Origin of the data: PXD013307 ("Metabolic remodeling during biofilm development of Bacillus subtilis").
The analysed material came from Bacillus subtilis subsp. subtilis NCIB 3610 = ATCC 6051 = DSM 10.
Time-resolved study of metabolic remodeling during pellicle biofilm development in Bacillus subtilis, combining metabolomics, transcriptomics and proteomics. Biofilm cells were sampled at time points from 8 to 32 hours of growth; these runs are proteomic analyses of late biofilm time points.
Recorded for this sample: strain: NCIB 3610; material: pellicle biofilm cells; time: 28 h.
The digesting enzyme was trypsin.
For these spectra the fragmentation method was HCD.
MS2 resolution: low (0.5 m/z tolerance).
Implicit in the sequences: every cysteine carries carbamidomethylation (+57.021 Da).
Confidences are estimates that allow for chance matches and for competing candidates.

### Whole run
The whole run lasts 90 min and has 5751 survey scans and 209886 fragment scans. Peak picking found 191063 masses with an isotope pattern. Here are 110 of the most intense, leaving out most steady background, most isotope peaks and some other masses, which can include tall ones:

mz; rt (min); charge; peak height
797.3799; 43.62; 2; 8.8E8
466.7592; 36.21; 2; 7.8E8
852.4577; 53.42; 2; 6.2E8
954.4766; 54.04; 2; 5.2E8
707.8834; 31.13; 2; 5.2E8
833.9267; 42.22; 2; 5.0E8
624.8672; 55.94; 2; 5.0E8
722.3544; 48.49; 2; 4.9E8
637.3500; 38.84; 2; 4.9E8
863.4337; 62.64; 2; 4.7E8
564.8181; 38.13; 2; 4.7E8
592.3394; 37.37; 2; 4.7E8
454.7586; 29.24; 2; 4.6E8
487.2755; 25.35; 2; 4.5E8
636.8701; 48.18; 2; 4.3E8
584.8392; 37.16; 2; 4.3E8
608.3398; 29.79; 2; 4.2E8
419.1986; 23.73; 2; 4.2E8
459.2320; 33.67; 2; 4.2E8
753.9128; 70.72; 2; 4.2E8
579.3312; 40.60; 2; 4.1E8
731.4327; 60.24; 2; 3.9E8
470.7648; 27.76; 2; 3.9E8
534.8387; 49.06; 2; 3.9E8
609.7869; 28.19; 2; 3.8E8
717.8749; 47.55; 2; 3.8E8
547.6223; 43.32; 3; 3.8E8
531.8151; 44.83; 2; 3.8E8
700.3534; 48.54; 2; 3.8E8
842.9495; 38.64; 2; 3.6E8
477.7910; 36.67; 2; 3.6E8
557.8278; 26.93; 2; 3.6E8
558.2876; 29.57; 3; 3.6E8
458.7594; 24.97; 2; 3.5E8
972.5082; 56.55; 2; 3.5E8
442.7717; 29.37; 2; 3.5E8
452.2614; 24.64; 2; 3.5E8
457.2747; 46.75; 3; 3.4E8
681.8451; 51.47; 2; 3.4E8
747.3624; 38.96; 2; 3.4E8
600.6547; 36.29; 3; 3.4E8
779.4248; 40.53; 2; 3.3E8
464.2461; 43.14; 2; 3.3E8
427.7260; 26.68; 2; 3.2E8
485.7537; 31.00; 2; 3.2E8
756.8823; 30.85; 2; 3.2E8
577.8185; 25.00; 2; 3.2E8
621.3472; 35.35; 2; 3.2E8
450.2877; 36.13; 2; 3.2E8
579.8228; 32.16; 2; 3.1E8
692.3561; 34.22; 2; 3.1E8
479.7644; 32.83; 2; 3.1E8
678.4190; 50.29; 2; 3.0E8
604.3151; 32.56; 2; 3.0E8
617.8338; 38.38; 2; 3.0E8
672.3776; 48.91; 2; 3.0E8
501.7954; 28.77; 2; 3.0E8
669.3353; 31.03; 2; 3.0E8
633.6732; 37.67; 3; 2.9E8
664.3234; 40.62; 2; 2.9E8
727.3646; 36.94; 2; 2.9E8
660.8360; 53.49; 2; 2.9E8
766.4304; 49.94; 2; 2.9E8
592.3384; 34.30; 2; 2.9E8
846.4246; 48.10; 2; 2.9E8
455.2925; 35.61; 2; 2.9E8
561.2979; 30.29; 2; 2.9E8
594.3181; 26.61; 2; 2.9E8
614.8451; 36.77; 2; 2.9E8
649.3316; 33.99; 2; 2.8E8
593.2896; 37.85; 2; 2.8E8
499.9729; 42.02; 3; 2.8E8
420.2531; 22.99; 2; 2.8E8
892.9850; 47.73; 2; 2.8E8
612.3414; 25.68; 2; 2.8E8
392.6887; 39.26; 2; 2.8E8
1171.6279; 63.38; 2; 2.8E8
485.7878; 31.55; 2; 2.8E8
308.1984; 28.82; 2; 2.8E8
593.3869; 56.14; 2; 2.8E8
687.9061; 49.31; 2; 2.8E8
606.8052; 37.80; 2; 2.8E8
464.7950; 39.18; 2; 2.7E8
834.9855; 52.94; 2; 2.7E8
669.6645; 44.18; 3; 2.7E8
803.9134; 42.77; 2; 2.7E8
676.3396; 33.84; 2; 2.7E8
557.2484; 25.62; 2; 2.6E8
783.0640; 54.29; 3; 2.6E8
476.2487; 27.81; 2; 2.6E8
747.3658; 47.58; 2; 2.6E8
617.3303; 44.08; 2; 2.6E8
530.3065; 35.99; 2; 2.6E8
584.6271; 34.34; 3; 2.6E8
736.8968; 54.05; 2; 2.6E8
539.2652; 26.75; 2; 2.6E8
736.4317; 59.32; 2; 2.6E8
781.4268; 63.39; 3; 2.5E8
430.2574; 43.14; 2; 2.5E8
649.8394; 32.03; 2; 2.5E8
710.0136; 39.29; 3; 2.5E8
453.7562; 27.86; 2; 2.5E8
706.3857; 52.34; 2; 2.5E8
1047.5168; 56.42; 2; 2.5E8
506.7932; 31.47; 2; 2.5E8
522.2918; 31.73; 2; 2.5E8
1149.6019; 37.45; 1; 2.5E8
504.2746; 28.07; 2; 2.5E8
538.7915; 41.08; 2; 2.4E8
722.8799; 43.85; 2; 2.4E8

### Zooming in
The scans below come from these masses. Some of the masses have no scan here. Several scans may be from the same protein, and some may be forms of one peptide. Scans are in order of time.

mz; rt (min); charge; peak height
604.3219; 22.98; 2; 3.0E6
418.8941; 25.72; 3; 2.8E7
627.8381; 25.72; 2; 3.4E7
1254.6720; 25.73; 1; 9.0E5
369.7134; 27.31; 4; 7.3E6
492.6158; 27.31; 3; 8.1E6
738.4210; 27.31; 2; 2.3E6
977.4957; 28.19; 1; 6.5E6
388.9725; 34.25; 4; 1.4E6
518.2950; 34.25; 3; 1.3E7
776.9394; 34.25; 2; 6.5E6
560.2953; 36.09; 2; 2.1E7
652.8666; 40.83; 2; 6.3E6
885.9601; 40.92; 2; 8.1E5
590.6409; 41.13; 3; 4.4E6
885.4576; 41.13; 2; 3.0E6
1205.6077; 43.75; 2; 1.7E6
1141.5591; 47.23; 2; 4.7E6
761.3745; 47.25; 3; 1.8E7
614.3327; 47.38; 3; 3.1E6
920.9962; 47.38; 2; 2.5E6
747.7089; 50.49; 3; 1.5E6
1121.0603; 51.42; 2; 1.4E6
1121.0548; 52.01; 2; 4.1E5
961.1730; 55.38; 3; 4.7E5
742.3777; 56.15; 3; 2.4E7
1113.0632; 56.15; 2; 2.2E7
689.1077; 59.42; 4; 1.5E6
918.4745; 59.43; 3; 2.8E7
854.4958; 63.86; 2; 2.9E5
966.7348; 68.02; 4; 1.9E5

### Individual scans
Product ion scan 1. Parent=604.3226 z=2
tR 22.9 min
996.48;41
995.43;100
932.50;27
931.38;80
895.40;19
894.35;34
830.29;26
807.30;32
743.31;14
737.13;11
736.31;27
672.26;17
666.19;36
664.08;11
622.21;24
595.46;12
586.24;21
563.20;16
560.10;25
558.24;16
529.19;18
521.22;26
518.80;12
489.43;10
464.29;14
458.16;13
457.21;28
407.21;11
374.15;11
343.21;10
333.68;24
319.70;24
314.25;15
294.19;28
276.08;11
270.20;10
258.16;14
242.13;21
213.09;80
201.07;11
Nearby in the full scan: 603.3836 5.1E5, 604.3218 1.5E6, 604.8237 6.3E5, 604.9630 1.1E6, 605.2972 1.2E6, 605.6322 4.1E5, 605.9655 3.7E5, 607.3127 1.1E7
Annotation: 213.09 -> b2, 276.08 -> y2-18, 294.19 -> y2, 314.25 -> b3, 407.21 -> y3, 464.29 -> y4, 521.22 -> y5, 558.24 -> a6, 586.24 -> b6, 595.46 -> parent-18^2, 622.21 -> y6, 736.31 -> y7, 737.13 -> y7+i, 807.30 -> y8, 894.35 -> y9, 895.40 -> y9+i, 995.43 -> y10, 996.48 -> y10+i
Sequence: LVTSANTGGIM[+15.9949]K 99%

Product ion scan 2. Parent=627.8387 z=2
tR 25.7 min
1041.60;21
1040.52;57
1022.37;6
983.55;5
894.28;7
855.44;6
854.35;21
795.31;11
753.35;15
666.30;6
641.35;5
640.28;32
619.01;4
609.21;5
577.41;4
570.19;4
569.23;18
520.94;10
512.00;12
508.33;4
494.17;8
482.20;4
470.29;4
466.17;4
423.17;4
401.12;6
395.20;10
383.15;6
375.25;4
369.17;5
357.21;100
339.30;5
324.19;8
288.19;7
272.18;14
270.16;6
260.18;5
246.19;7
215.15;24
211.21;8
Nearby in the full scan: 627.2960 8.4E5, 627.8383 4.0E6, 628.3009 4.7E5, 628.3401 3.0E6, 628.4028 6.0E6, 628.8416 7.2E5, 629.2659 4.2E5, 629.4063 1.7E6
Annotation: 215.15 -> b2, 246.19 -> y2, 272.18 -> b3, 357.21 -> y3-18, 375.25 -> y3, 383.15 -> b4-18, 401.12 -> b4, 494.17 -> y4-18, 512.00 -> y4 or y10-18^2, 520.94 -> y10^2, 569.23 -> y5, 570.19 -> y5+i, 577.41 -> y11^2, 619.01 -> parent-18^2, 640.28 -> y6, 641.35 -> y6+i, 753.35 -> y7, 854.35 -> y8, 855.44 -> y8+i, 983.55 -> y9, 1022.37 -> y10-18, 1040.52 -> y10, 1041.60 -> y10+i
Sequence: TLGETIAGHEVK 99%

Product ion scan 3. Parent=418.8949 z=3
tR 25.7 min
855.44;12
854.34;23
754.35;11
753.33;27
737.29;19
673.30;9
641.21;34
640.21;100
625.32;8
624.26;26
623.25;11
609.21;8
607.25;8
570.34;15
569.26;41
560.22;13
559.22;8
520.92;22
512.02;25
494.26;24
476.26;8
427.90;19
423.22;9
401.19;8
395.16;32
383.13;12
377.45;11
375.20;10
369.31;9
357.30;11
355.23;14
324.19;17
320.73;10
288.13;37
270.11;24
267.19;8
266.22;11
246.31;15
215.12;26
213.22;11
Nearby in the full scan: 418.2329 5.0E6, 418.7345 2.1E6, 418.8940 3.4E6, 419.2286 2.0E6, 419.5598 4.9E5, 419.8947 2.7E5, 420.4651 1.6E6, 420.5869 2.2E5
The same neutral mass as scan 2, in a different charge state and at about the same time. Recurring here: scan 2's b2, b4, y3, y5, y6, y7, y8 and y10^2.
Annotation: 215.12 -> b2, 320.73 -> y6^2, 375.20 -> y3, 377.45 -> y7^2, 383.13 -> b4-18, 401.19 -> b4, 427.90 -> y8^2, 494.26 -> y4-18, 512.02 -> y4 or y10-18^2, 520.92 -> y10^2, 569.26 -> y5, 570.34 -> y5+i, 640.21 -> y6, 641.21 -> y6+i, 753.33 -> y7, 754.35 -> y7+i, 854.34 -> y8, 855.44 -> y8+i
Sequence: TLGETIAGHEVK 99%

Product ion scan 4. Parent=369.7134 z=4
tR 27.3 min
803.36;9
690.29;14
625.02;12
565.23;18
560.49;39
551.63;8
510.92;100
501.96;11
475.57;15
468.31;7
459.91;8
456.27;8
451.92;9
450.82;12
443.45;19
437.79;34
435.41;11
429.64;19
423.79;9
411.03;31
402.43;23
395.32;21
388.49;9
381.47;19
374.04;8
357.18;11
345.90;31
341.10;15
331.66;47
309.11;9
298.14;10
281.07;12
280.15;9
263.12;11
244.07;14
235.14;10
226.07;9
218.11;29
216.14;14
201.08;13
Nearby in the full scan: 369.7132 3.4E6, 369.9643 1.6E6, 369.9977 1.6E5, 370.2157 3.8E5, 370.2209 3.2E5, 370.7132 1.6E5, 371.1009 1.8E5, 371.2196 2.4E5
Annotation: 201.08 -> y2-17, 218.11 -> y2, 341.10 -> y9^3, 357.18 -> b3, 374.04 -> y10^3, 411.03 -> y7^2, 456.27 -> b4 or b8^2, 468.31 -> y4, 475.57 -> y8^2, 510.92 -> y9^2, 560.49 -> y10^2, 565.23 -> y5, 625.02 -> y11^2
Sequence: INEVAERVPHLAK 99%

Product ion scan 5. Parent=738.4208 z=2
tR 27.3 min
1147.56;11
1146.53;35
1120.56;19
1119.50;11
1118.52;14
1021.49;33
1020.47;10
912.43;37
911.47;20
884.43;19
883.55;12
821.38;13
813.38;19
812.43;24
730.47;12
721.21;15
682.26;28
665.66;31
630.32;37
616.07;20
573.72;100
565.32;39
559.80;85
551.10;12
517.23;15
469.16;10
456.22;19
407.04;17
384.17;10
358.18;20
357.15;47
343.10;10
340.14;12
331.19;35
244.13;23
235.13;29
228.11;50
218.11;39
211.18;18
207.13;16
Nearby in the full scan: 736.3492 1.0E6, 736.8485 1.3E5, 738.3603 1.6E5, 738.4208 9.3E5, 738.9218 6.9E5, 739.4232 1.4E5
The same neutral mass as scan 4, at another charge and at about the same time. The peaks in common include that scan's b3, y2 and y5.
Annotation: 211.18 -> b2-17, 218.11 -> y2, 228.11 -> b2, 331.19 -> y3, 340.14 -> b3-17, 357.15 -> b3, 456.22 -> b4, 565.32 -> y5, 630.32 -> b11^2, 812.43 -> b7, 911.47 -> b8, 1020.47 -> y9
Sequence: INEVAERVPHLAK 99%

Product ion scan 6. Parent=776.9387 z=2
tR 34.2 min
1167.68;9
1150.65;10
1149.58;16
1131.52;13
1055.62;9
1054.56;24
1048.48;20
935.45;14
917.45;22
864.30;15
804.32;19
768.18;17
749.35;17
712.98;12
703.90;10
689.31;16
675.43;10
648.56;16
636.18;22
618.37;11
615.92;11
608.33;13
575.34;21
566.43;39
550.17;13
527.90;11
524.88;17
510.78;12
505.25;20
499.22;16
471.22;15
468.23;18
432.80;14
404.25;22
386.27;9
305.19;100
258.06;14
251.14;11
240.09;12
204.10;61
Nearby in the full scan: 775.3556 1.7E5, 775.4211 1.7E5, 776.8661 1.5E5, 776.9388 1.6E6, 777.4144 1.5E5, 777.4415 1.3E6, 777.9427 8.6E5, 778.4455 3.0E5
Annotation: 204.10 -> y2, 240.09 -> b2-18, 258.06 -> b2, 305.19 -> y3, 386.27 -> b4 or y4-18, 404.25 -> y4, 432.80 -> b8^2, 468.23 -> b9^2, 471.22 -> a5, 499.22 -> b5, 505.25 -> y5, 524.88 -> b10^2, 527.90 -> y10^2, 566.43 -> b11-18^2, 575.34 -> b11^2 or y11-18^2, 608.33 -> a6, 618.37 -> y6, 636.18 -> b6, 648.56 -> y13^2, 675.43 -> b13^2, 689.31 -> y7, 703.90 -> b14^2 or y14-18^2, 712.98 -> y14^2, 749.35 -> b7, 804.32 -> y8, 864.30 -> b8, 917.45 -> y9 or b9-18, 935.45 -> b9, 1048.48 -> b10, 1054.56 -> y10, 1055.62 -> y10+i, 1131.52 -> b11-18, 1149.58 -> b11, 1150.65 -> b11+i, 1167.68 -> y11
Sequence: KEGALHLDALTVTGK 99%

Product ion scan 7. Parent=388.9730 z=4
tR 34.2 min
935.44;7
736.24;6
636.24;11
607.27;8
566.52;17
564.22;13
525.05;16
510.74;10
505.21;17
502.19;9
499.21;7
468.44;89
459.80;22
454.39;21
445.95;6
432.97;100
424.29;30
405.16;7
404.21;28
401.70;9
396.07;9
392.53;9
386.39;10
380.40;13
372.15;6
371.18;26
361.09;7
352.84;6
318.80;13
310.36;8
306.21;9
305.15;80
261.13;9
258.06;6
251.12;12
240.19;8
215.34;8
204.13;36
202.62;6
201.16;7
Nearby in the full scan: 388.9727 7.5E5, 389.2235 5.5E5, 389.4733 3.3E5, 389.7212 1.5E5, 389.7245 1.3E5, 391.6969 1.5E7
Same neutral mass as scan 6, in a different charge state and at about the same time. Shared peaks include scan 6's b8^2, b9, b9^2, b10^2, y2, y3, y4 and y5.
Annotation: 202.62 -> y4^2, 204.13 -> y2, 240.19 -> b2-18, 258.06 -> b2, 305.15 -> y3, 318.80 -> b6^2, 404.21 -> y4, 405.16 -> y4+i, 432.97 -> b8^2, 468.44 -> b9^2, 499.21 -> b5, 505.21 -> y5, 525.05 -> b10^2, 566.52 -> b11-18^2, 636.24 -> b6, 935.44 -> b9
Sequence: KEGALHLDALTVTGK 99%

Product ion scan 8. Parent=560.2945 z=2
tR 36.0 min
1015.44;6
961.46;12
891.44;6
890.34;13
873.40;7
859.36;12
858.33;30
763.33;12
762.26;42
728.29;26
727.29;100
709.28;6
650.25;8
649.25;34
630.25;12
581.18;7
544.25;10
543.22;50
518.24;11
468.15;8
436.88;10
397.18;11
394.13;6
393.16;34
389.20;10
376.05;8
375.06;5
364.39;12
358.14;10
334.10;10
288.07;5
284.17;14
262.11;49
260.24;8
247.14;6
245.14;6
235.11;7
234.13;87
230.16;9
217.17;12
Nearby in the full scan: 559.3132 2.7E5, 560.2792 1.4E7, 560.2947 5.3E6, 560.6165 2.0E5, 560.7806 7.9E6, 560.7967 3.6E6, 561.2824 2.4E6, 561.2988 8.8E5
Annotation: 230.16 -> b3, 288.07 -> y2, 358.14 -> b4, 389.20 -> y3, 436.88 -> y7-18^2, 518.24 -> y4, 649.25 -> y5, 650.25 -> y5+i, 762.26 -> y6, 763.33 -> y6+i, 873.40 -> y7-17, 890.34 -> y7, 891.44 -> y7+i, 961.46 -> y8, 1015.44 -> y9-17
Sequence: SAAQLMETIR 99%

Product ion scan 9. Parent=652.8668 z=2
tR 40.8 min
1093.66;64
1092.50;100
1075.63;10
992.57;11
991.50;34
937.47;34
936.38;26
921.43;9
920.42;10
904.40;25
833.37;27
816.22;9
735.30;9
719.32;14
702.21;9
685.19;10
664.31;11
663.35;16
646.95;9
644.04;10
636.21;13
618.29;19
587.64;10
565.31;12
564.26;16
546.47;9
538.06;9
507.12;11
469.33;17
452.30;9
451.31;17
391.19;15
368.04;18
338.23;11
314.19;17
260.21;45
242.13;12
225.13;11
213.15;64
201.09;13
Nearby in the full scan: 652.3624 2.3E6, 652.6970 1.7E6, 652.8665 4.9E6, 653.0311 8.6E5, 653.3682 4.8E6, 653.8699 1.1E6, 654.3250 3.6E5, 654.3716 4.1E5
Relative to scan 1, this peptide measures about 97.09 Da heavier. The peaks in common include that scan's b2 and b3. Shifted by that mass: that scan's y2 to 391.19 (y3 here), y5 to 618.29 (y6 here), y6 to 719.32 (y7 here), y7 to 833.37 (y8 here), y8 to 904.40 (y9 here).
Annotation: 213.15 -> b2, 242.13 -> y2-18, 260.21 -> y2, 314.19 -> b3, 391.19 -> y3, 618.29 -> y6, 644.04 -> parent-18^2, 719.32 -> y7, 833.37 -> y8, 904.40 -> y9, 991.50 -> y10, 992.57 -> y10+i, 1092.50 -> y11, 1093.66 -> y11+i
Sequence: LVTSANTGGIMKI 99%

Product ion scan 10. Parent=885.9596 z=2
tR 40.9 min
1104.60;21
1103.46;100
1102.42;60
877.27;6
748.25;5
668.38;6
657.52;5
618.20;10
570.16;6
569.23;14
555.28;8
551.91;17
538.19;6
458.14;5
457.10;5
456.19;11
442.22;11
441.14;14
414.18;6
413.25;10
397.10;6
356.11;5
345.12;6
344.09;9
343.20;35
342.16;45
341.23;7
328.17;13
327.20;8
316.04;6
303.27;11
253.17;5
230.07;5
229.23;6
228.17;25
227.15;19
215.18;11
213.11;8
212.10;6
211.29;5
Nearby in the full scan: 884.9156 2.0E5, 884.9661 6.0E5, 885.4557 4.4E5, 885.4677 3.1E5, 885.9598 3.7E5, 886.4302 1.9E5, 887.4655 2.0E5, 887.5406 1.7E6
Annotation: 227.15 -> b2, 303.27 -> y2, 342.16 -> b3, 413.25 -> a4, 441.14 -> b4, 551.91 -> y8^2, 569.23 -> b5, 570.16 -> b5+i, 618.20 -> y4, 668.38 -> b6, 748.25 -> b7-17, 1102.42 -> y8
Sequence: ILDVQVPEEEWEKR with an M+1 precursor 99%

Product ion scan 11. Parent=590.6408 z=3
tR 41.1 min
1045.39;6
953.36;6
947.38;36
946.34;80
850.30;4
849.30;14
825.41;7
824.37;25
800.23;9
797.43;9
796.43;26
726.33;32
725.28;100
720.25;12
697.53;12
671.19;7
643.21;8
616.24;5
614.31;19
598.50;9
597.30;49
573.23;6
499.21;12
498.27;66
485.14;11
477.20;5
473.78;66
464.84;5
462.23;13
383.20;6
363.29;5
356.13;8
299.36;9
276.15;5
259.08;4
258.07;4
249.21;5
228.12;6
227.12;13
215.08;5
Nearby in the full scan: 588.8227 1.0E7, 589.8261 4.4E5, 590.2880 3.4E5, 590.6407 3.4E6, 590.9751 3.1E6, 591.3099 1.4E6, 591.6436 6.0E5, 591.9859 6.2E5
Annotation: 258.07 -> y2-18, 276.15 -> y2, 299.36 -> b5^2, 363.29 -> b6^2, 383.20 -> b3, 462.23 -> y3, 464.84 -> y7-18^2, 473.78 -> y7^2, 498.27 -> b4, 499.21 -> b4+i, 573.23 -> y4-18, 597.30 -> b5, 598.50 -> b5+i, 720.25 -> y5, 725.28 -> b6, 726.33 -> b6+i, 796.43 -> a7, 824.37 -> b7, 825.41 -> b7+i, 849.30 -> y6, 850.30 -> y6+i, 946.34 -> y7, 947.38 -> y7+i, 1045.39 -> y8
Sequence: RILDVQVPEEEWEK 99%

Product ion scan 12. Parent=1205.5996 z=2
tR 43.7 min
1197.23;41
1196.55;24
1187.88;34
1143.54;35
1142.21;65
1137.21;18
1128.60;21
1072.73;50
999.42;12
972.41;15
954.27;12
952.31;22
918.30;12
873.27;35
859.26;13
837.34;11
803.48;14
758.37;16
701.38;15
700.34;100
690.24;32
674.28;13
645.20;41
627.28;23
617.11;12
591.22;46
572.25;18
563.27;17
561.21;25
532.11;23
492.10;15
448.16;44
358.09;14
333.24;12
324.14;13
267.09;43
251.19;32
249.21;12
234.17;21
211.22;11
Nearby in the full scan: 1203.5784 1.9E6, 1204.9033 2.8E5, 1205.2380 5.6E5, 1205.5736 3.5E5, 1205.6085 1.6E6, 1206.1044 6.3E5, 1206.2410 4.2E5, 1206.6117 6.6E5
Annotation: 267.09 -> b2, 324.14 -> b3, 492.10 -> b5, 563.27 -> a6, 591.22 -> b6, 690.24 -> b7, 700.34 -> y6, 701.38 -> y6+i, 837.34 -> b8, 952.31 -> b9, 999.42 -> y9, 1072.73 -> y20^2, 1128.60 -> y10, 1137.21 -> y21^2, 1196.55 -> parent-18^2
Sequence: HEGPAVVFDSQDEALDGIINRK 90%

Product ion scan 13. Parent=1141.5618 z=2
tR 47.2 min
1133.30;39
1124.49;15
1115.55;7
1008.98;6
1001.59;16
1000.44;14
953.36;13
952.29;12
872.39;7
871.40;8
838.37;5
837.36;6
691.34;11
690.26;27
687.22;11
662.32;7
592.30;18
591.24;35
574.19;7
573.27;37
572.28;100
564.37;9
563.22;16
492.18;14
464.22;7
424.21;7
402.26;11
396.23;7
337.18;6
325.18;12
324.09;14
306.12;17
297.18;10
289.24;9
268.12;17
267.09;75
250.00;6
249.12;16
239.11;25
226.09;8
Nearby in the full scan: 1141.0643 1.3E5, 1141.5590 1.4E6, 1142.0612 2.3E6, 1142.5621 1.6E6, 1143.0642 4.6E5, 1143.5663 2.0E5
Relative to scan 12, the neutral mass is about 128.08 Da lighter. Recurring here: scan 12's b2, b3, b5, b6, b7, b8 and b9. Moved by the same mass, divided by the ion's charge: that scan's y6 to 572.28 (y5 here), y9 to 871.40 (y8 here), y10 to 1000.44 (y9 here), y20^2 to 1008.98 (y19^2 here).
Annotation: 239.11 -> a2, 249.12 -> b2-18, 267.09 -> b2, 289.24 -> y2, 306.12 -> b3-18, 324.09 -> b3, 402.26 -> y3, 464.22 -> a5, 492.18 -> b5, 563.22 -> a6, 572.28 -> y5, 573.27 -> y5+i, 591.24 -> b6, 592.30 -> b6+i, 662.32 -> a7, 687.22 -> y6, 690.26 -> b7, 691.34 -> b7+i, 837.36 -> b8, 871.40 -> y8, 952.29 -> b9, 1000.44 -> y9, 1008.98 -> y19^2, 1115.55 -> y10, 1133.30 -> parent-17^2
Sequence: HEGPAVVFDSQDEALDGIINR 99%

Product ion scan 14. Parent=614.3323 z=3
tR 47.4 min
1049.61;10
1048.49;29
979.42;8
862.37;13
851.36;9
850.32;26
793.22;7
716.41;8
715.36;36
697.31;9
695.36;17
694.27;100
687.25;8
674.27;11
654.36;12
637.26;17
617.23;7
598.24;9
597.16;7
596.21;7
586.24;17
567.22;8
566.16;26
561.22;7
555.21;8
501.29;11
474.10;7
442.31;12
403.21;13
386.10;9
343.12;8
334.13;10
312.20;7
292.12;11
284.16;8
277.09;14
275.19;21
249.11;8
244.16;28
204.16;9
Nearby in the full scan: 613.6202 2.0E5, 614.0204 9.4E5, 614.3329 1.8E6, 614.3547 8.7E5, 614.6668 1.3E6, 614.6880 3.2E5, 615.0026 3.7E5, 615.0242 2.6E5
Annotation: 204.16 -> y2, 275.19 -> y3, 312.20 -> b3-17, 386.10 -> y4-17, 403.21 -> y4, 442.31 -> b4, 501.29 -> a5, 566.16 -> y5, 567.22 -> y5+i, 598.24 -> b6-18, 637.26 -> y6, 694.27 -> y7, 695.36 -> y7+i, 697.31 -> b7-18, 715.36 -> b7, 716.41 -> b7+i, 793.22 -> y8, 850.32 -> y9, 851.36 -> y9+i, 862.37 -> b8, 979.42 -> y10, 1048.49 -> b10, 1049.61 -> b10+i
Sequence: KISLSSVFEGVGAYQAGK 99%

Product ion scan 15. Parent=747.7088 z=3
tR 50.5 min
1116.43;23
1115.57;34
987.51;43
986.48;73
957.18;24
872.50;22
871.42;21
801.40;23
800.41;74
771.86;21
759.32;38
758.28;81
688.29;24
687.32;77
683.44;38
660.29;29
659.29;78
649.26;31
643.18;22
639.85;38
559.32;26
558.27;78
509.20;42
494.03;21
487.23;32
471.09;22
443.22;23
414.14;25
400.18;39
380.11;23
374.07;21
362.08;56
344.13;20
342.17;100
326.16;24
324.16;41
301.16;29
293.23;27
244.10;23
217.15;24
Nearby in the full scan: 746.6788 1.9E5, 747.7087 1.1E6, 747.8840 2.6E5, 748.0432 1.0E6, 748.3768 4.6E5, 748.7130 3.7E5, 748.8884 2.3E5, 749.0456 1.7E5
Annotation: 244.10 -> y2, 301.16 -> y3, 400.18 -> b5, 414.14 -> y4, 471.09 -> y5, 643.18 -> y13^2, 659.29 -> y7, 660.29 -> y7+i, 758.28 -> y8, 759.32 -> y8+i, 871.42 -> y9, 957.18 -> b10
Sequence: GGPGMPEM[+15.9949]LAPTSQIVGMGLGPK 45% / GGPGM[+15.9949]PEMLAPTSQIVGMGLGPK 45%

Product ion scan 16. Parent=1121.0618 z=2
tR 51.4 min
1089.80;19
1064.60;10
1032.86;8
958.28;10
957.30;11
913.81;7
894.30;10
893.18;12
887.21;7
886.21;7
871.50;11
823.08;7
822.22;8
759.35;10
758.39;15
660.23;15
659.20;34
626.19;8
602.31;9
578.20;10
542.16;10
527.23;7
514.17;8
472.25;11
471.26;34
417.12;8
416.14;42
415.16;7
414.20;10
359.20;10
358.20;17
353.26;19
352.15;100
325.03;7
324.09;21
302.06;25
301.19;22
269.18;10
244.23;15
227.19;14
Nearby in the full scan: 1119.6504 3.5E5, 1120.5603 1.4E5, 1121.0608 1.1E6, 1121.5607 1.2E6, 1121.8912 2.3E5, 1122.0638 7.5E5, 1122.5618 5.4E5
Annotation: 244.23 -> y2, 269.18 -> b4, 301.19 -> y3, 414.20 -> y4, 416.14 -> b5, 417.12 -> b5+i, 471.26 -> y5, 472.25 -> y5+i, 602.31 -> y6, 659.20 -> y7, 660.23 -> y7+i, 758.39 -> y8, 759.35 -> y8+i, 871.50 -> y9, 886.21 -> b9, 957.30 -> b10
Sequence: GGPGM[+15.9949]PEMLAPTSQIVGMGLGPK 70% / GGPGMPEM[+15.9949]LAPTSQIVGMGLGPK 30%

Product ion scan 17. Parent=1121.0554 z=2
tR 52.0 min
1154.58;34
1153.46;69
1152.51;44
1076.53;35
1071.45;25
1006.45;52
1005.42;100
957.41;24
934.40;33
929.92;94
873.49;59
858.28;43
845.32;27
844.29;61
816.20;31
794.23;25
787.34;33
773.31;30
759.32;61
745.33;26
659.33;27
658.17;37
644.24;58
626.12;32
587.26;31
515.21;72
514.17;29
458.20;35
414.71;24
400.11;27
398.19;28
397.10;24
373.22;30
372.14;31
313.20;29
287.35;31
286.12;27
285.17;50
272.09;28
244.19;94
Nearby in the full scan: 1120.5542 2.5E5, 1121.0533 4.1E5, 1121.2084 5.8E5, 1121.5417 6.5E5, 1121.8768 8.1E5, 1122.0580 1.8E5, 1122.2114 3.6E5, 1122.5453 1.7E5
Annotation: 244.19 -> y2, 313.20 -> b4, 372.14 -> y3, 400.11 -> b5, 515.21 -> b6, 587.26 -> y5, 626.12 -> b7-18, 644.24 -> b7, 658.17 -> y6, 745.33 -> a8, 773.31 -> b8, 787.34 -> y7, 844.29 -> b9, 845.32 -> b9+i, 934.40 -> y8, 957.41 -> b10, 1005.42 -> y9, 1006.45 -> y9+i, 1152.51 -> y10
Sequence: AAGLSDEEAIMFAFEANTKPK with an M+1 precursor 90%

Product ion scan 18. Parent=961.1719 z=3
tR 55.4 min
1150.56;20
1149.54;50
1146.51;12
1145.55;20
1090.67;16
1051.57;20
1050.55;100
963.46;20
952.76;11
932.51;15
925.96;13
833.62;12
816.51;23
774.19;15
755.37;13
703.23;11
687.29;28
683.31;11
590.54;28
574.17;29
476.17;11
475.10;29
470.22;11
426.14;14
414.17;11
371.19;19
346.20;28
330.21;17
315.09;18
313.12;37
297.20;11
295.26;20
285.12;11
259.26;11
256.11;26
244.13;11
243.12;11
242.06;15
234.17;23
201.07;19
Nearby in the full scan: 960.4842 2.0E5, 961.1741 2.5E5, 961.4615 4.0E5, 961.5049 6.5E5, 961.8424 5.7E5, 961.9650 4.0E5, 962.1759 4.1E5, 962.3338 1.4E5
Annotation: 234.17 -> y2, 242.06 -> b2, 285.12 -> a3 or b6^2, 313.12 -> b3, 330.21 -> y3-17, 683.31 -> b7, 703.23 -> y6, 774.19 -> y7, 833.62 -> b15^2, 925.96 -> b18^2, 932.51 -> y9, 1050.55 -> y20^2, 1145.55 -> y12
Sequence: KLAPASDVFIEDLHEAGGVSAALNELSK 99%

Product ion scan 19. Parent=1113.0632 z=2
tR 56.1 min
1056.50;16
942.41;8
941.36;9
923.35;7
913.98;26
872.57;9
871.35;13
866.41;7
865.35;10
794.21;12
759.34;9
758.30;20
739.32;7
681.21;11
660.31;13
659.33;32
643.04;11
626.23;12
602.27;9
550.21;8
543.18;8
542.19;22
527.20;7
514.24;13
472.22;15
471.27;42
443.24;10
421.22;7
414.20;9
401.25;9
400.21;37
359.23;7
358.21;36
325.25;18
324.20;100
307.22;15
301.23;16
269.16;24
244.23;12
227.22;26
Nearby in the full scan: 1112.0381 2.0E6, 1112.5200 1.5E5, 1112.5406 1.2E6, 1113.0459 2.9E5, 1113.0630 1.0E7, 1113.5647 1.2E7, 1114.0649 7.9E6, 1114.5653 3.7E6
Annotation: 227.22 -> y2-17, 244.23 -> y2, 269.16 -> b4, 301.23 -> y3, 400.21 -> b5, 401.25 -> b5+i, 414.20 -> y4, 471.27 -> y5, 472.22 -> y5+i, 602.27 -> y6, 626.23 -> b7, 643.04 -> y13^2, 659.33 -> y7, 660.31 -> y7+i, 739.32 -> b8-18, 758.30 -> y8, 759.34 -> y8+i, 871.35 -> y9, 923.35 -> b10-18, 941.36 -> b10
Sequence: GGPGMPEMLAPTSQIVGMGLGPK 99%

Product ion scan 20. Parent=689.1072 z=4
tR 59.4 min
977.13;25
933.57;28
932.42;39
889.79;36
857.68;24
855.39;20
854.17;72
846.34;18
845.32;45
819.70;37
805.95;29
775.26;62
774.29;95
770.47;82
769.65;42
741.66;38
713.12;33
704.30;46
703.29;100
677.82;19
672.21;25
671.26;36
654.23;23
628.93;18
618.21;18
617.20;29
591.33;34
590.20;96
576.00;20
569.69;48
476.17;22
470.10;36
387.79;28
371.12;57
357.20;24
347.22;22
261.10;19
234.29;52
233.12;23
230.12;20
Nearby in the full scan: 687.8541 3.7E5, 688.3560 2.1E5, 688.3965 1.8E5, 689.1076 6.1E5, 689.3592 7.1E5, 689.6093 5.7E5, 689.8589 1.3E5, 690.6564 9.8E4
Relative to scan 18, this peptide measures about 128.09 Da lighter. Recurring here: that scan's y6, y7 and y9. Moved by the same mass, divided by the ion's charge: scan 18's b15^2 to 769.65 (b14^2 here).
Annotation: 347.22 -> y3, 387.79 -> y7^2, 476.17 -> y4, 590.20 -> y5, 591.33 -> y5+i, 654.23 -> b7, 703.29 -> y6, 704.30 -> y6+i, 741.66 -> y15^2, 769.65 -> b14^2, 774.29 -> y7, 845.32 -> y8, 846.34 -> y8+i, 932.42 -> y9, 933.57 -> y9+i, 977.13 -> y19^2
Sequence: LAPASDVFIEDLHEAGGVSAALNELSK 90%

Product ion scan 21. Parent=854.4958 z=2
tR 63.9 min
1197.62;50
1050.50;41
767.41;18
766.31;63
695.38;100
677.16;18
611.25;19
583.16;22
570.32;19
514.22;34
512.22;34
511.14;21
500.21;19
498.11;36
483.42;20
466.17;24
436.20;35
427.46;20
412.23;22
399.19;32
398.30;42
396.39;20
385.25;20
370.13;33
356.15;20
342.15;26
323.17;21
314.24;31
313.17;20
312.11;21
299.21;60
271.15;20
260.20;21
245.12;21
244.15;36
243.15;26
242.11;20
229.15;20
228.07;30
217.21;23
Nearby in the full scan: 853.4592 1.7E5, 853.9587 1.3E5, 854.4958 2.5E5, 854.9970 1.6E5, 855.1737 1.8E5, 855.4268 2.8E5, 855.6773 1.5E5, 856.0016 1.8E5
Annotation: 228.07 -> b3, 242.11 -> y2-18, 243.15 -> y2-17, 260.20 -> y2, 271.15 -> a4, 299.21 -> b4, 356.15 -> y3-17, 370.13 -> a5, 398.30 -> b5, 483.42 -> a6 or y5-18, 511.14 -> b6, 695.38 -> y7, 766.31 -> y8, 767.41 -> y8+i, 1050.50 -> y11, 1197.62 -> y12
Sequence: GGLAVLFGNLAPD[-18.0106]GAIIK 30%

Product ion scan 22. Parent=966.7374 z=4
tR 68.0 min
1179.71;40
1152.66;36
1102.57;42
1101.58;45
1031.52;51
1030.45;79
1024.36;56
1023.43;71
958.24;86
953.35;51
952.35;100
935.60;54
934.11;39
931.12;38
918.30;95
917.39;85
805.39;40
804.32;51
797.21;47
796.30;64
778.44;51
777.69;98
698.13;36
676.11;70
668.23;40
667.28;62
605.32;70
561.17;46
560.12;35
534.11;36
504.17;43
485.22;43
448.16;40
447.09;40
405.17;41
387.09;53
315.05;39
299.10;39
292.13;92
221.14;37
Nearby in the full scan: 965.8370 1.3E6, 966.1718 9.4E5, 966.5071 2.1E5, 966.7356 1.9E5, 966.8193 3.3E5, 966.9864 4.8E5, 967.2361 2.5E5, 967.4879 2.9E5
Annotation: 485.22 -> b5, 504.17 -> y4, 667.28 -> y5, 796.30 -> y6, 952.35 -> y8, 953.35 -> y8+i, 1023.43 -> y9, 1024.36 -> y9+i
Sequence: AIDNAFALDM[+15.9949]ALGGSTNTVLHTLALANEAGVEYSLER 90%

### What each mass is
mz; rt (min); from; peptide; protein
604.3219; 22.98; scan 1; LVTSANTGGIM[+15.9949]K; ilvD
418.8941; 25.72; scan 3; TLGETIAGHEVK; ilvD
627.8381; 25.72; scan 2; TLGETIAGHEVK; ilvD
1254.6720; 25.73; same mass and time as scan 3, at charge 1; TLGETIAGHEVK; ilvD
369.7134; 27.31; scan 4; INEVAERVPHLAK; ilvD
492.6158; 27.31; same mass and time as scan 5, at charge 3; INEVAERVPHLAK; ilvD
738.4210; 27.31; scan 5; INEVAERVPHLAK; ilvD
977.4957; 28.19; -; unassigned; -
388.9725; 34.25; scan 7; KEGALHLDALTVTGK; ilvD
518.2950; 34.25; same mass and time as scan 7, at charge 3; KEGALHLDALTVTGK; ilvD
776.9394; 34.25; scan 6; KEGALHLDALTVTGK; ilvD
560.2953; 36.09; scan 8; SAAQLMETIR; ilvD
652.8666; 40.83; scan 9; LVTSANTGGIMKI; ilvD
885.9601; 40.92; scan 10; ILDVQVPEEEWEKR with an M+1 precursor; ilvD
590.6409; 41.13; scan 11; RILDVQVPEEEWEK; ilvD
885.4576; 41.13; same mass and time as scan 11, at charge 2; RILDVQVPEEEWEK; ilvD
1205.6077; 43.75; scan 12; HEGPAVVFDSQDEALDGIINRK; ilvD
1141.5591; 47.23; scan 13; HEGPAVVFDSQDEALDGIINR; ilvD
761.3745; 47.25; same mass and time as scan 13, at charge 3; HEGPAVVFDSQDEALDGIINR; ilvD
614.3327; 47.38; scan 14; KISLSSVFEGVGAYQAGK; ilvD
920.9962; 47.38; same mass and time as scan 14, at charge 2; KISLSSVFEGVGAYQAGK; ilvD
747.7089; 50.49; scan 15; GGPGMPEM[+15.9949]LAPTSQIVGMGLGPK (site uncertain); ilvD
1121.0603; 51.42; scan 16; GGPGM[+15.9949]PEMLAPTSQIVGMGLGPK (site uncertain); ilvD
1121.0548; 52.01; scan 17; AAGLSDEEAIMFAFEANTKPK with an M+1 precursor; gltA
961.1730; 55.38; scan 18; KLAPASDVFIEDLHEAGGVSAALNELSK; ilvD
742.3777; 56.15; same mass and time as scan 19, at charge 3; GGPGMPEMLAPTSQIVGMGLGPK; ilvD
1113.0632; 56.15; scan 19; GGPGMPEMLAPTSQIVGMGLGPK; ilvD
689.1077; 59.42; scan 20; LAPASDVFIEDLHEAGGVSAALNELSK; ilvD
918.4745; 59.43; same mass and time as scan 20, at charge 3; LAPASDVFIEDLHEAGGVSAALNELSK; ilvD
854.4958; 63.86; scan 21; GGLAVLFGNLAPD[-18.0106]GAIIK (only a guess); ilvD, if the peptide is right
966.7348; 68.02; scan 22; AIDNAFALDM[+15.9949]ALGGSTNTVLHTLALANEAGVEYSLER; ilvD

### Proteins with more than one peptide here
- Scans 1, 2, 3, 4, 5, 6, 7, 8, 9, 10, 11, 12, 13, 14, 15, 16, 18, 19, 20 and 22: 15 peptides of Dihydroxy-acid dehydratase (ilvD, P51785). These scans cover residues 158-175, 235-244, 257-360, 404-425, 441-463, 510-524 and 546-558 of its 558 residues. Scan 21 may belong here too.